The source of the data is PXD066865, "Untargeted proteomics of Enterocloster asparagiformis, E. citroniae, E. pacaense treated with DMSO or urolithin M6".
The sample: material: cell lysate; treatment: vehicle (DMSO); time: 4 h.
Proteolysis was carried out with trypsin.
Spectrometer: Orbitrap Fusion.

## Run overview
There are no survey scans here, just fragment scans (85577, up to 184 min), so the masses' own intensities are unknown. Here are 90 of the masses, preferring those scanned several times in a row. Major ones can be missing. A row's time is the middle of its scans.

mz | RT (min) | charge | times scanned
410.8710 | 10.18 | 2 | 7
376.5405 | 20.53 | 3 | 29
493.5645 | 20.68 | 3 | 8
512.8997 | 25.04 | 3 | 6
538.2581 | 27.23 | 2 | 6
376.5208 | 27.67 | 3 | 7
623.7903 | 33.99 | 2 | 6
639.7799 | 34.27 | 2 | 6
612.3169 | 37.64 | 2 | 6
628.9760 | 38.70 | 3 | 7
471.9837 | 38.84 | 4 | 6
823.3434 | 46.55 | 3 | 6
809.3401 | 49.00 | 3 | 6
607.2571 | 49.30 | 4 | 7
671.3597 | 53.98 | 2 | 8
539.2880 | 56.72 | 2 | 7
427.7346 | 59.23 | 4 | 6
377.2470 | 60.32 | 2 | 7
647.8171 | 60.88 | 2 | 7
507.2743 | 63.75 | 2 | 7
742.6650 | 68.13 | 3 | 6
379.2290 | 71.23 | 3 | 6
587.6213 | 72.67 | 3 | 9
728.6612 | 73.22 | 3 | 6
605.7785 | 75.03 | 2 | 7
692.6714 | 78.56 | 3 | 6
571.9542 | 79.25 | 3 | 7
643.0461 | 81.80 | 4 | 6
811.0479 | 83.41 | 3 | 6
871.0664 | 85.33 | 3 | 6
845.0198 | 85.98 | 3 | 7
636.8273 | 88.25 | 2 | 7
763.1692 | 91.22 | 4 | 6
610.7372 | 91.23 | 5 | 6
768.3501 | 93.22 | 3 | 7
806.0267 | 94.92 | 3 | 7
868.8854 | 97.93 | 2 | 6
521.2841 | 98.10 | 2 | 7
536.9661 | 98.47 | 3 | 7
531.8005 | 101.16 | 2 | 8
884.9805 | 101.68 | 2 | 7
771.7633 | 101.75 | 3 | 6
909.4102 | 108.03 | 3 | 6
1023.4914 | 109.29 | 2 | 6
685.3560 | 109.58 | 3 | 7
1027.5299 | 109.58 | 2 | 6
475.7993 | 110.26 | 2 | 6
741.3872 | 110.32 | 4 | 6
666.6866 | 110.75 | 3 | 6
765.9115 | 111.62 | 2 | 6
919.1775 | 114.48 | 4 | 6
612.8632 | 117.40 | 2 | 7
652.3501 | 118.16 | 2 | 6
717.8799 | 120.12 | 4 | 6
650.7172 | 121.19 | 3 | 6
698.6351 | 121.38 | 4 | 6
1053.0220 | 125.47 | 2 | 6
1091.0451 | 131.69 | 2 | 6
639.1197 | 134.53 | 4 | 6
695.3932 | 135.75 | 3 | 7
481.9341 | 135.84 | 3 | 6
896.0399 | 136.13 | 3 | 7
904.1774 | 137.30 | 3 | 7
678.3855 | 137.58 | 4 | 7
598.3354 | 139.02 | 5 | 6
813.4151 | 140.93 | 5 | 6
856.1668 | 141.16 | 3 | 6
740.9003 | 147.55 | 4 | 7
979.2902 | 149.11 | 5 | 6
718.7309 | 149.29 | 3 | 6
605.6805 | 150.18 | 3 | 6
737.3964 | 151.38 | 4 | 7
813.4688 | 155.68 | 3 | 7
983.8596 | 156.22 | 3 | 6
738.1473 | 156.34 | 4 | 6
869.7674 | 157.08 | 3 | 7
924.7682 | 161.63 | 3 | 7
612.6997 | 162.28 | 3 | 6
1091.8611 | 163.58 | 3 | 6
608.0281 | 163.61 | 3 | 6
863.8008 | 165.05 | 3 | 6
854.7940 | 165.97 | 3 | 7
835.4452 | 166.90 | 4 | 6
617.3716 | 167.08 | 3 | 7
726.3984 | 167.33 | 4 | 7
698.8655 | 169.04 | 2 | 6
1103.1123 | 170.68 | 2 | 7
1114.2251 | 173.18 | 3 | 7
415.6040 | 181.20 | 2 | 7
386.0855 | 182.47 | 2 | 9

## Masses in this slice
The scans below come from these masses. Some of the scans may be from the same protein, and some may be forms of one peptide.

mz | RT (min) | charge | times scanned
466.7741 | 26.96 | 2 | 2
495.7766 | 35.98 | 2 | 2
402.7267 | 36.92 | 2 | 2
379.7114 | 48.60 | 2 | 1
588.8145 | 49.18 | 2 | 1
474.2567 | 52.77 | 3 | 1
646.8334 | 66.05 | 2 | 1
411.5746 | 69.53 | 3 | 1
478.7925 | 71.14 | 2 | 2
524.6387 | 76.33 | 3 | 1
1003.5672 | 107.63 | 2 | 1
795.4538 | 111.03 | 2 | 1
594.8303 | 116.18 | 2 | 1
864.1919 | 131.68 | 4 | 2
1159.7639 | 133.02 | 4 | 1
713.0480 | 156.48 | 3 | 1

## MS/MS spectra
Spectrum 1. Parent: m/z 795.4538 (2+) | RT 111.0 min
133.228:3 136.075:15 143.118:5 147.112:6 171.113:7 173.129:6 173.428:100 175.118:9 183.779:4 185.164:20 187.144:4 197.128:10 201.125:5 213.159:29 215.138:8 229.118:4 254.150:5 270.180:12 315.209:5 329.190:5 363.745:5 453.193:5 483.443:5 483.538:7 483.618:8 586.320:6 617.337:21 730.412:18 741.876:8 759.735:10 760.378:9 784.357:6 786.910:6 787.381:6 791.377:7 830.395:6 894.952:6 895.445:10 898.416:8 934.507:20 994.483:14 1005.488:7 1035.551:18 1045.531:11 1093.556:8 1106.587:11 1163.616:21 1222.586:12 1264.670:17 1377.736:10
Proposed sequence: IVITGATGFIGSNLAR
Match confidence: 0.99
From: NAD-dependent epimerase/dehydratase family protein (ABID13_002309, A0AA41K5I0, Enterocloster citroniae)
Peak assignments:
y1 175.118
a2 185.164
b2 213.159
y6 617.337
y7 730.412
y9 934.507
y10 1035.551
y11 1106.587
y12 1163.616
y13 1264.670
y14 1377.736

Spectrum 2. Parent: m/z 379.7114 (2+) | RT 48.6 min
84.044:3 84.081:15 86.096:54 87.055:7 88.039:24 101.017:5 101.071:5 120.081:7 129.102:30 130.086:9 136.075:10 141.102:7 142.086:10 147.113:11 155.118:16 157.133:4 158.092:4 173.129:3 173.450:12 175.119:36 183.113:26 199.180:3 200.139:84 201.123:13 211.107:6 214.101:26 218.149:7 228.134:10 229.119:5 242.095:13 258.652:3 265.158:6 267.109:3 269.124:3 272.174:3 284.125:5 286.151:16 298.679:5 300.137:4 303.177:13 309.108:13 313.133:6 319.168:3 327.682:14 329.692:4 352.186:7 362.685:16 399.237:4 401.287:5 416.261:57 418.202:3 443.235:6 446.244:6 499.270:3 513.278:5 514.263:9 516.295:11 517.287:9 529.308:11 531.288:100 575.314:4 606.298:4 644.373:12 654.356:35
Proposed sequence: no confident match

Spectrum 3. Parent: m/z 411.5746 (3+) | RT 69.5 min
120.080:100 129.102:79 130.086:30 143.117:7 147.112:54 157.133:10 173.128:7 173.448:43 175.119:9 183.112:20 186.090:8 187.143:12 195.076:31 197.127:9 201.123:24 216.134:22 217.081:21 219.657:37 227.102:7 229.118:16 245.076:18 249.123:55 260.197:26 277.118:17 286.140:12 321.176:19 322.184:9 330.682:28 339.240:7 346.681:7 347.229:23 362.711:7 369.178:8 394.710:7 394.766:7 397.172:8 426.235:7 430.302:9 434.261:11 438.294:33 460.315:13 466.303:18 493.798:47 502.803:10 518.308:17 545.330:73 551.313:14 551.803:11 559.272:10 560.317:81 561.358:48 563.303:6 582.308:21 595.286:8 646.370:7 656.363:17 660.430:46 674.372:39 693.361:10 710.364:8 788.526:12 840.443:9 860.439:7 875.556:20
Proposed sequence: LDESKVTLSIK
Match confidence: 0.99
From: Large ribosomal subunit protein bL9 (rplI, A0ABV1D5G8, Enterocloster hominis)
Peak assignments:
y1-H2O 129.102
y1-NH3 130.086
y1 147.112
a2 201.123
b2 229.118
y2 260.197
y3 347.229
y7 2+ 394.766
y4 460.315
y9-H2O 2+ 493.798
y9 2+ 502.803
y10-H2O 2+ 551.313
y10-NH3 2+ 551.803
y10 2+ 560.317
y5 561.358
y6 660.430
y7 788.526
y8 875.556

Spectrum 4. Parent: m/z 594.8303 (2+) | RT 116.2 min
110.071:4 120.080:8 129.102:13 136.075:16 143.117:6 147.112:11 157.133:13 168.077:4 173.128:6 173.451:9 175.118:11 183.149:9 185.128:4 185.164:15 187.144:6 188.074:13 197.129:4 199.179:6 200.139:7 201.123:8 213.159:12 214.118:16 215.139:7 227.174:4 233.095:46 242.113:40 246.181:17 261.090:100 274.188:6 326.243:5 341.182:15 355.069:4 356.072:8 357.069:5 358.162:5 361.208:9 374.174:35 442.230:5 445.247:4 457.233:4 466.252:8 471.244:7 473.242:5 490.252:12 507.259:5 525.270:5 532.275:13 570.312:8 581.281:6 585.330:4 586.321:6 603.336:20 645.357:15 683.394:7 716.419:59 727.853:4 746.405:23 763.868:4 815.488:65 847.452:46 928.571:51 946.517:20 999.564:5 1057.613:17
Proposed sequence: MEIVLLEDVK
Match confidence: 0.99
From: Large ribosomal subunit protein bL9 (rplI, A0ABV1D5G8, Enterocloster hominis)
Peak assignments:
y1-H2O 129.102
y1 147.112
internal-IV-CO 185.164
internal-LL-CO 199.179
internal-IV 213.159
internal-LL 227.174
a2 233.095
y2 246.181
b2 261.090
internal-IVL 326.243
internal-LED 358.162
y3 361.208
b3 374.174
a4 445.247
internal-LLED 471.244
b4 473.242
y4 490.252
y5-H2O 585.330
b5 586.321
y5 603.336
y6 716.419
y7 815.488
y8 928.571
y9 1057.613

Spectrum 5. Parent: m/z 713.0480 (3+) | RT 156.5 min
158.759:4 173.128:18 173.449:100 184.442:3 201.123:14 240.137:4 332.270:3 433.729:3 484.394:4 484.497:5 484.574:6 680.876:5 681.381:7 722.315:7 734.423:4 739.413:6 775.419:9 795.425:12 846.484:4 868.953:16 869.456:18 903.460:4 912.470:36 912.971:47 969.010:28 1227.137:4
Proposed sequence: SLLSFNDIEELFRPITSR
Match confidence: 0.90
From: DUF1836 domain-containing protein (WMQ36_16515, A0ABV1D862, Enterocloster hominis)
Peak assignments:
a2 173.128
b2 201.123
y11 2+ 680.876
y11 2+ 13C 681.381
y13 2+ 795.425
y14 2+ 868.953
y14 2+ 13C 869.456
y15-H2O 2+ 903.460
y15 2+ 912.470
y15 2+ 13C 912.971
y16 2+ 969.010

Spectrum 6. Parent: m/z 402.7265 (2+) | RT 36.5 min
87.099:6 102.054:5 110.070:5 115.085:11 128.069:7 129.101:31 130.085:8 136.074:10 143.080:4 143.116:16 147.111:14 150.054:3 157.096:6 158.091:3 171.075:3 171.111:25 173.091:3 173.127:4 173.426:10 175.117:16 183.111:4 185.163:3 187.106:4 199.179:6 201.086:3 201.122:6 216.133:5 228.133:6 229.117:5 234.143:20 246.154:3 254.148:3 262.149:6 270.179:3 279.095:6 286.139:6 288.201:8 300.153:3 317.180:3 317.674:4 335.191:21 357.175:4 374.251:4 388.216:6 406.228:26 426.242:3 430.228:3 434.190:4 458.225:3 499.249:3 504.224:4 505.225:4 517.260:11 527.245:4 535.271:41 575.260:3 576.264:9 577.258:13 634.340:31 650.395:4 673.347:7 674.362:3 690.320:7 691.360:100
Proposed sequence: LGVEATSK
Match confidence: 0.99
From: Large ribosomal subunit protein bL9 (rplI, A0ABV1D5G8, Enterocloster hominis)
Peak assignments:
imm(E) 102.054
y1-H2O 129.101
y1-NH3 130.085
a2 143.116
y1 147.111
internal-GV 157.096
b2 171.111
internal-AT 173.091
internal-EA 201.086
internal-VE-CO 201.122
y2-H2O 216.133
internal-VE 229.117
y2 234.143
b3 270.179
internal-GVE 286.139
internal-VEA 300.153
y3-H2O 317.180
y6 2+ 317.674
y3 335.191
internal-GVEA 357.175
y4-H2O 388.216
y4 406.228
y5-H2O 517.260
y5 535.271
y6 634.340
y7-H2O 673.347
y7 691.360

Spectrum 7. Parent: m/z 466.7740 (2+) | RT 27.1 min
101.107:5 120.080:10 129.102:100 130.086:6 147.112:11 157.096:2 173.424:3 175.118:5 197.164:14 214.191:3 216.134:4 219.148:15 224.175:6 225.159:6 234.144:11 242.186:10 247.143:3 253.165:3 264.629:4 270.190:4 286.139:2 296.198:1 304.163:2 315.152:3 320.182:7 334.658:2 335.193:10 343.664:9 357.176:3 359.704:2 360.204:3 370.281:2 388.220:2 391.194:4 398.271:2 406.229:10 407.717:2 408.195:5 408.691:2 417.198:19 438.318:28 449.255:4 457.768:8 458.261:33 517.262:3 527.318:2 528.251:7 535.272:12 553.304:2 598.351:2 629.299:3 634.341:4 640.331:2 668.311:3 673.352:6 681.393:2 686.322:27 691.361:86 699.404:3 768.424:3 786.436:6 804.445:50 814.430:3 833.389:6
Compared with scan 6, the neutral mass is about 128.10 Da heavier. The peaks in common include that scan's y1, y2, y3, y4, y5, y6 and y7.
Proposed sequence: KLGVEATSK
Match confidence: 0.99
From: Large ribosomal subunit protein bL9 (rplI, A0ABV1D5G8, Enterocloster hominis)
Peak assignments:
a1 101.107
y1-H2O 129.102
y1-NH3 130.086
y1 147.112
internal-GV 157.096
a2 214.191
y2-H2O 216.134
b2-H2O 224.175
b2-NH3 225.159
y2 234.144
b2 242.186
internal-GVE 286.139
y3 335.193
internal-GVEA 357.176
y4-H2O 388.220
y4 406.229
precursor-H2O 2+ 457.768
precursor-NH3 2+ 458.261
y5-H2O 517.262
b5 527.318
y5 535.272
b6 598.351
y6 634.341
y7-H2O 673.352
b7-H2O 681.393
y7 691.361
b7 699.404
b8-H2O 768.424
b8 786.436
y8 804.445

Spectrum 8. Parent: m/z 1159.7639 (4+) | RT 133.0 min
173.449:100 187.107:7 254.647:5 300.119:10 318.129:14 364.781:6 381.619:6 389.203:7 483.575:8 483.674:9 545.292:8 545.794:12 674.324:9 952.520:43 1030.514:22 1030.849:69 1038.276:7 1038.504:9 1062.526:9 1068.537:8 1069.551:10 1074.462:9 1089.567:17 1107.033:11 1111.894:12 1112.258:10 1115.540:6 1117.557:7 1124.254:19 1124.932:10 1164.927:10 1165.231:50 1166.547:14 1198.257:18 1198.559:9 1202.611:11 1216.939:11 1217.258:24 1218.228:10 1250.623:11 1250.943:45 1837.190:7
Proposed sequence: unassigned

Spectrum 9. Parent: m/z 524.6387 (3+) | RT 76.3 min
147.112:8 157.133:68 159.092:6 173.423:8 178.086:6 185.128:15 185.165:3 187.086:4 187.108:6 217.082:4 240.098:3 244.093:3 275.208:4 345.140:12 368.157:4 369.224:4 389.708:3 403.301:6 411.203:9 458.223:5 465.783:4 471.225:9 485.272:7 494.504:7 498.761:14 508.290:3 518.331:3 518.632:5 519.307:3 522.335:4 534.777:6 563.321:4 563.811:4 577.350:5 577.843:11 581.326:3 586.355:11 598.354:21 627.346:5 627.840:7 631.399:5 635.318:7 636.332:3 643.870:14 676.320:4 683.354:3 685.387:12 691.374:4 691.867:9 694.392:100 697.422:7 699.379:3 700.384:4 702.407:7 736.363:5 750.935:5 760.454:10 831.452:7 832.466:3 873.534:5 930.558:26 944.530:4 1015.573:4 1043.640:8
Proposed sequence: AITDQLGLEIDKKK
Match confidence: 0.99
From: Large ribosomal subunit protein bL9 (rplI, A0ABV1D5G8, Enterocloster hominis)
Peak assignments:
y1 147.112
a2 157.133
b2 185.128
internal-TD 217.082
internal-DQ 244.093
y2 275.208
internal-TDQ 345.140
y3 403.301
internal-ITDQ 458.223
y8 2+ 465.783
y4 518.331
precursor-H2O 3+ 518.632
y10-H2O 2+ 577.350
y10-NH3 2+ 577.843
y10 2+ 586.355
y11 2+ 643.870
y12-H2O 2+ 685.387
y12 2+ 694.392
y13 2+ 750.935
y6 760.454
y7 873.534
y8 930.558
y9 1043.640

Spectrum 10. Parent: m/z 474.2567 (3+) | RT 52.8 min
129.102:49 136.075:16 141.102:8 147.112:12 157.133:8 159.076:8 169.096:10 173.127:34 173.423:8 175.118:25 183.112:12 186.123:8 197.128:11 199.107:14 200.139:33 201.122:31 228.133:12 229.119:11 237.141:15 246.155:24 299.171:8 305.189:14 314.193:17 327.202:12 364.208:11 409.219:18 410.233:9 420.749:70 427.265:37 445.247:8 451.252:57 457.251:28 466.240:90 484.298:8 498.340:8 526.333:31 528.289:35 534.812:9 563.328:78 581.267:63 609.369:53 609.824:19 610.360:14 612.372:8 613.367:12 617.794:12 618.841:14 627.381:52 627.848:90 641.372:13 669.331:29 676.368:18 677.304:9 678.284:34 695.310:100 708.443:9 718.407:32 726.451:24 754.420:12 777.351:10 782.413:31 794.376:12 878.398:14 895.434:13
Proposed sequence: KGQIVTVNDGYAR
Match confidence: 0.99
From: Large ribosomal subunit protein bL9 (rplI, A0ABV1D5G8, Enterocloster hominis)
Peak assignments:
imm(Y) 136.075
b2-NH3 169.096
internal-VT-CO 173.127
y1 175.118
internal-VT-H2O 183.112
b2 186.123
internal-VT 201.122
y2 246.155
internal-GQI 299.171
b6-H2O 2+ 305.189
b6 2+ 314.193
y3 409.219
b8 2+ 420.749
b4 427.265
y4 466.240
a5 498.340
b5 526.333
y5 581.267
b6-H2O 609.369
b6-NH3 610.360
b6 627.381
y6-H2O 677.304
y6-NH3 678.284
y6 695.310
b7-H2O 708.443
b7 726.451
y7-NH3 777.351
y7 794.376
y8-NH3 878.398
y8 895.434
Probable second peptide in the scan: RAPEGTGIIAGGPAR, charge 3, m/z 474.93; its peaks: y5 457.251, y6 528.289, y7 641.372, b7 669.331, b8 782.413

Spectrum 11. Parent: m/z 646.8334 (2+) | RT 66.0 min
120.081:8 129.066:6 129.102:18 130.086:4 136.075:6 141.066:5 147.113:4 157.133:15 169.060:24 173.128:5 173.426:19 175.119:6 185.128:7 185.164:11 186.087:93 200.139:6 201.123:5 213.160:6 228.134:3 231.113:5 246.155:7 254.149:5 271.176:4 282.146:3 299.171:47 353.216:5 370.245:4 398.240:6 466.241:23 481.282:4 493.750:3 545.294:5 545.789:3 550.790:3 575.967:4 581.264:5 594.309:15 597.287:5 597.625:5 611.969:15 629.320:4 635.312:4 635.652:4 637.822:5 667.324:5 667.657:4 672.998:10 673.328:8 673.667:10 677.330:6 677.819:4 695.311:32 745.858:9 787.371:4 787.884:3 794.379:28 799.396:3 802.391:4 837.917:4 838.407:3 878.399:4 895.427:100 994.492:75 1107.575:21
Relative to scan 10, this peptide measures about 128.10 Da lighter. The peaks in common include that scan's y1, y2, y4, y5, y6, y7 and y8. Moved by the same mass: scan 10's b4 to 299.171 (b3 here), b5 to 398.240 (b4 here).
Proposed sequence: GQIVTVNDGYAR
Match confidence: 0.99
From: Large ribosomal subunit protein bL9 (rplI, A0ABV1D5G8, Enterocloster hominis)
Peak assignments:
imm(Y) 136.075
b2-NH3 169.060
internal-VT-CO 173.128
y1 175.119
internal-IV-CO 185.164
b2 186.087
internal-VT 201.123
internal-IV 213.160
y2 246.155
a3 271.176
b3-NH3 282.146
b3 299.171
a4 370.245
b4 398.240
y4 466.241
y5 581.264
precursor-H2O 2+ 637.822
y6 695.311
y7 794.379
y8-NH3 878.399
y8 895.427
y9 994.492
y10 1107.575

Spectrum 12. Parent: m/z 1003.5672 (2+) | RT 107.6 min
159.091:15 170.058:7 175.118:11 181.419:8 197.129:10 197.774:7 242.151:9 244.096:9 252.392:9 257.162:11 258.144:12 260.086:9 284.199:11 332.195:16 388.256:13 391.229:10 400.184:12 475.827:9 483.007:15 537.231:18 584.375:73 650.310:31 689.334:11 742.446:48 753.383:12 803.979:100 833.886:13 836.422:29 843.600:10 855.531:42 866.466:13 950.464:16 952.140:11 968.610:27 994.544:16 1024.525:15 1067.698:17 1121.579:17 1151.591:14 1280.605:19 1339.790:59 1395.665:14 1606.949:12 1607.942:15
Proposed sequence: VGENPGLGSQVILGTPVIQK
Match confidence: 0.90
From: Cell shape-determining protein (CLOSTASPAR_00531, C0CU82, [Clostridium] asparagiforme)
Peak assignments:
internal-PV 197.129
internal-IQ 242.151
y2-H2O 257.162
a3 258.144
internal-ILG 284.199
y3 388.256
b4 400.184
b6-NH3 537.231
y5 584.375
b7-NH3 650.310
y7 742.446
y16 2+ 803.979
y8 855.531
y9 968.610
precursor-H2O 2+ 994.544
y10 1067.698
b12 1151.591
y13 1339.790
y16 1606.949
y16 13C 1607.942

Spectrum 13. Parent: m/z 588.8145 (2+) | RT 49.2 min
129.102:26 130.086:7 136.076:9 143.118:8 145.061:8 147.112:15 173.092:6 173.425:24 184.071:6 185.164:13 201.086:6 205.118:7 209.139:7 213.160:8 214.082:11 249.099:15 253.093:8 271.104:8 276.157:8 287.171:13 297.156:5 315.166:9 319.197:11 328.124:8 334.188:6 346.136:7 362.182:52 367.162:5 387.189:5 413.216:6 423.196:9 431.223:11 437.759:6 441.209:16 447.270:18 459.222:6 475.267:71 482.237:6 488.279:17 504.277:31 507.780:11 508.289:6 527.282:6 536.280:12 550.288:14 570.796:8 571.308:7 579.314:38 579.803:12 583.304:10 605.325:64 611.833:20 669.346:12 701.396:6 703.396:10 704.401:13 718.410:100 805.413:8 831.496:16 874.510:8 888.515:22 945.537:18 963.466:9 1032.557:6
Proposed sequence: GSSGGILTGQTAK
Match confidence: 0.99
From: Cell shape-determining protein (CLOSTASPAR_00531, C0CU82, [Clostridium] asparagiforme)
Peak assignments:
y1-H2O 129.102
y1-NH3 130.086
b2 145.061
y1 147.112
internal-TA 173.092
b3-H2O 214.082
b4-H2O 271.104
internal-SGGI 315.166
y3 319.197
b5-H2O 328.124
b5 346.136
a6 431.223
b6-H2O 441.209
b6 459.222
y5 504.277
y11-H2O 2+ 507.780
precursor-H2O 2+ 579.803
y6 605.325
y7 718.410
y8 831.496
y9 888.515
y10 945.537

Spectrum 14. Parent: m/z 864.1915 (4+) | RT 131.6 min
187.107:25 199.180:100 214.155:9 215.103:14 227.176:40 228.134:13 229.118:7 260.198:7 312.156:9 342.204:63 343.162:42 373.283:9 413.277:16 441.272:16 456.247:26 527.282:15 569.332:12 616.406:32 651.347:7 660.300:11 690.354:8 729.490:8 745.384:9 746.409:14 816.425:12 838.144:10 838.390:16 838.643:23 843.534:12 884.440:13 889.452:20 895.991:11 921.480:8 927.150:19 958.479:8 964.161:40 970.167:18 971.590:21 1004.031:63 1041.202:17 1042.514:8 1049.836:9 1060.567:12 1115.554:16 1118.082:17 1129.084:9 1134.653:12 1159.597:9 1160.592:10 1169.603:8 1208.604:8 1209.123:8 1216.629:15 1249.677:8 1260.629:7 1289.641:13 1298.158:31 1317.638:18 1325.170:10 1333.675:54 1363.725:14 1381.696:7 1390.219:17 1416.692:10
Proposed sequence: not identified

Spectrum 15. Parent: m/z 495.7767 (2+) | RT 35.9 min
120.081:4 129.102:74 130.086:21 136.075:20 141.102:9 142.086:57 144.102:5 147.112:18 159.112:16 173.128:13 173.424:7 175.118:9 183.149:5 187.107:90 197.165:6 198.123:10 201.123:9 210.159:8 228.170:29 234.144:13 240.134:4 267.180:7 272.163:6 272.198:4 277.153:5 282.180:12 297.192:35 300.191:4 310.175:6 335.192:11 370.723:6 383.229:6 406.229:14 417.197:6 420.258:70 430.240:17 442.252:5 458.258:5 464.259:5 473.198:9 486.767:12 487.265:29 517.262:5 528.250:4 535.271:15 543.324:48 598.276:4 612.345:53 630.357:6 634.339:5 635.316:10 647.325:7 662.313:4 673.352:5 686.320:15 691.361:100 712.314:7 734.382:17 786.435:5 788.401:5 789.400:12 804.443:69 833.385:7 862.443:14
Compared with scan 7, this peptide measures about 58.01 Da heavier. The peaks in common include scan 7's y1, y2, y3, y4, y5, y6, y7 and y8. Shifted by that mass: that scan's b2 to 300.191.
Proposed sequence: K(+58.01)LGVEATSK
Match confidence: 0.75
From: Large ribosomal subunit protein bL9 (rplI, A0ABV1D5G8, Enterocloster hominis), if the peptide is right
Peak assignments:
y1-H2O 129.102
y1-NH3 130.086
y1 147.112
a1 159.112
y2 234.144
a2 272.198
b2-H2O 282.180
b2 300.191
y3 335.192
y4 406.229
precursor-H2O 2+ 486.767
precursor-NH3 2+ 487.265
y5-H2O 517.262
y5 535.271
y6 634.339
y7-H2O 673.352
y7 691.361
y8-H2O 786.435
y8 804.443

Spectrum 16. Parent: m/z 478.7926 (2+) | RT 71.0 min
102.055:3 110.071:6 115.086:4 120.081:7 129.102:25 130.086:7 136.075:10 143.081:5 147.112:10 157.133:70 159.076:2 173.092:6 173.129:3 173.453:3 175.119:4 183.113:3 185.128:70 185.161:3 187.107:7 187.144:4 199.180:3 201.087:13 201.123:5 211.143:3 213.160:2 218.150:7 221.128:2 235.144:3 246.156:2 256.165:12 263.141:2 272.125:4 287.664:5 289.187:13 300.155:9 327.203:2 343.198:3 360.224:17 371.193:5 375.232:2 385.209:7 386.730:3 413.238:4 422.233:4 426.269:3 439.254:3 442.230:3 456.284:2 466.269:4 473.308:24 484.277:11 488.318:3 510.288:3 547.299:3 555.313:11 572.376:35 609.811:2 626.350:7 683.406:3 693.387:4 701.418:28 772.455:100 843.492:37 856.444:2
Proposed sequence: LAAEVLAAAK
Match confidence: 0.99
From: Large ribosomal subunit protein bL9 (rplI, A0ABV1D5G8, Enterocloster hominis)
Peak assignments:
imm(E) 102.055
internal-AA-CO 115.086
y1-H2O 129.102
y1-NH3 130.086
internal-AA 143.081
y1 147.112
a2 157.133
internal-AE-CO 173.092
b2 185.128
internal-AE 201.087
y2-NH3 201.123
internal-VL 213.160
y2 218.150
b3 256.165
internal-AAE 272.125
y3 289.187
internal-AEV 300.155
internal-LAAA 327.203
y4-NH3 343.198
y4 360.224
internal-AAEV 371.193
b4 385.209
y8 2+ 386.730
internal-AEVL 413.238
y5-NH3 456.284
b5-H2O 466.269
y5 473.308
b5 484.277
y6 572.376
y7-H2O 683.406
y7 701.418
y8 772.455
y9 843.492

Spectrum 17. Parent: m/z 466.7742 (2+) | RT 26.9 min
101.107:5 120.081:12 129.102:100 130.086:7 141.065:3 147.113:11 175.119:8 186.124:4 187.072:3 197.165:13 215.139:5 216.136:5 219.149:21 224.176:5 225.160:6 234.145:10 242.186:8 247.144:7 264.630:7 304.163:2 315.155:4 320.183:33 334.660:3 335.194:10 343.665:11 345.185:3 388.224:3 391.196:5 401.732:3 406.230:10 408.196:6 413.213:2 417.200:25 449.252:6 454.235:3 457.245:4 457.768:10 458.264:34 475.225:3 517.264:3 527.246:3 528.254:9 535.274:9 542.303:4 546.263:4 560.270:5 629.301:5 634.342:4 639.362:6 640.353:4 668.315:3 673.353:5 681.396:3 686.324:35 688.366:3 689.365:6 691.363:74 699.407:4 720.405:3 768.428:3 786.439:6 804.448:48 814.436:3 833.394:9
The same precursor as scan 7 and at about the same time. Shared peaks include scan 7's y1, y2, y3, y4, y5, y6, y7 and y8.
Proposed sequence: KLGVEATSK
Match confidence: 0.99
From: Large ribosomal subunit protein bL9 (rplI, A0ABV1D5G8, Enterocloster hominis)
Peak assignments:
a1 101.107
y1-H2O 129.102
y1-NH3 130.086
y1 147.113
y2-H2O 216.136
b2-H2O 224.176
b2-NH3 225.160
y2 234.145
b2 242.186
y3 335.194
y4-H2O 388.224
y4 406.230
precursor-H2O 2+ 457.768
precursor-NH3 2+ 458.264
y5-H2O 517.264
y5 535.274
y6 634.342
y7-H2O 673.353
b7-H2O 681.396
y7 691.363
b7 699.407
b8-H2O 768.428
b8 786.439
y8 804.448

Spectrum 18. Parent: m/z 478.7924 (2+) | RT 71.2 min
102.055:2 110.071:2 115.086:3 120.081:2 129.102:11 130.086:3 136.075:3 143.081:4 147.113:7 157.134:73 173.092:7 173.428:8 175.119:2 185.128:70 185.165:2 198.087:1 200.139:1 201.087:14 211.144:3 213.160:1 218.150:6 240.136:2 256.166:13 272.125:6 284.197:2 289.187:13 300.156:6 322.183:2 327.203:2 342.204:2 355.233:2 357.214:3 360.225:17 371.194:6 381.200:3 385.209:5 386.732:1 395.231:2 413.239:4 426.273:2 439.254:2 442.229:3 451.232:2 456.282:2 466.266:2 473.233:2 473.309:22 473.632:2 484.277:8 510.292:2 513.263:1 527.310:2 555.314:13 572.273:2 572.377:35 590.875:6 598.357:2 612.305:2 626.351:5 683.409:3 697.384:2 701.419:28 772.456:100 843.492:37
The same precursor as scan 16 and at about the same time. The peaks in common include that scan's y3, y4, y5, y6, y7, y8, y8 2+ and y9.
Proposed sequence: LAAEVLAAAK
Match confidence: 0.99
From: Large ribosomal subunit protein bL9 (rplI, A0ABV1D5G8, Enterocloster hominis)
Peak assignments:
imm(E) 102.055
internal-AA-CO 115.086
y1-H2O 129.102
y1-NH3 130.086
internal-AA 143.081
y1 147.113
a2 157.134
internal-AE-CO 173.092
b2 185.128
internal-VL-CO 185.165
y2-H2O 200.139
internal-AE 201.087
internal-VL 213.160
y2 218.150
b3 256.166
internal-AAE 272.125
internal-VLA 284.197
y3 289.187
internal-AEV 300.156
internal-LAAA 327.203
y7-H2O 2+ 342.204
internal-VLAA 355.233
a4 357.214
y4 360.225
internal-AAEV 371.194
b4 385.209
y8 2+ 386.732
internal-AEVL 413.239
y5-NH3 456.282
b5-H2O 466.266
y5 473.309
b5 484.277
y6 572.377
y7-H2O 683.409
y7 701.419
y8 772.456
y9 843.492

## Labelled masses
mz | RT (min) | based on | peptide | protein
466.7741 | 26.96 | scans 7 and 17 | KLGVEATSK | rplI
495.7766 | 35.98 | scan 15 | K(+58.01)LGVEATSK (uncertain) | rplI, if the peptide is right
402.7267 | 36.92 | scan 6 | LGVEATSK | rplI
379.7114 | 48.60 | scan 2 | unknown | -
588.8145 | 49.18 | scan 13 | GSSGGILTGQTAK | Cell shape-determining protein (C0CU82)
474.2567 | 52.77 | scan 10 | KGQIVTVNDGYAR | rplI
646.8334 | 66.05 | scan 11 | GQIVTVNDGYAR | rplI
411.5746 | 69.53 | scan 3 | LDESKVTLSIK | rplI
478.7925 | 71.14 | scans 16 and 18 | LAAEVLAAAK | rplI
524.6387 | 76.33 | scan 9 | AITDQLGLEIDKKK | rplI
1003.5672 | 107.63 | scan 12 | VGENPGLGSQVILGTPVIQK | Cell shape-determining protein (C0CU82)
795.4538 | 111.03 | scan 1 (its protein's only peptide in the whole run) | IVITGATGFIGSNLAR | NAD-dependent epimerase/dehydratase family protein (A0AA41K5I0) (rests on one peptide)
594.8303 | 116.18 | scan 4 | MEIVLLEDVK | rplI
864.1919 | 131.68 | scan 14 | unknown | -
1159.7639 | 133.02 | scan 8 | unknown | -
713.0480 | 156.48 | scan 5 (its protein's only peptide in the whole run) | SLLSFNDIEELFRPITSR | DUF1836 domain-containing protein (A0ABV1D862) (rests on one peptide)

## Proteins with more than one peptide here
- Scans 3, 4, 6, 7, 9, 10, 11, 16, 17 and 18: 8 peptides of Large ribosomal subunit protein bL9 (rplI, A0ABV1D5G8, Enterocloster hominis). These scans cover residues 1-10, 15-27, 34-42, 57-66, 72-82 and 101-114 of its 148 residues. Scan 15 may belong here too.
- Scans 12 and 13: 2 peptides of Cell shape-determining protein (CLOSTASPAR_00531, C0CU82, [Clostridium] asparagiforme). These scans cover residues 163-182 and 473-485 of its 566 residues.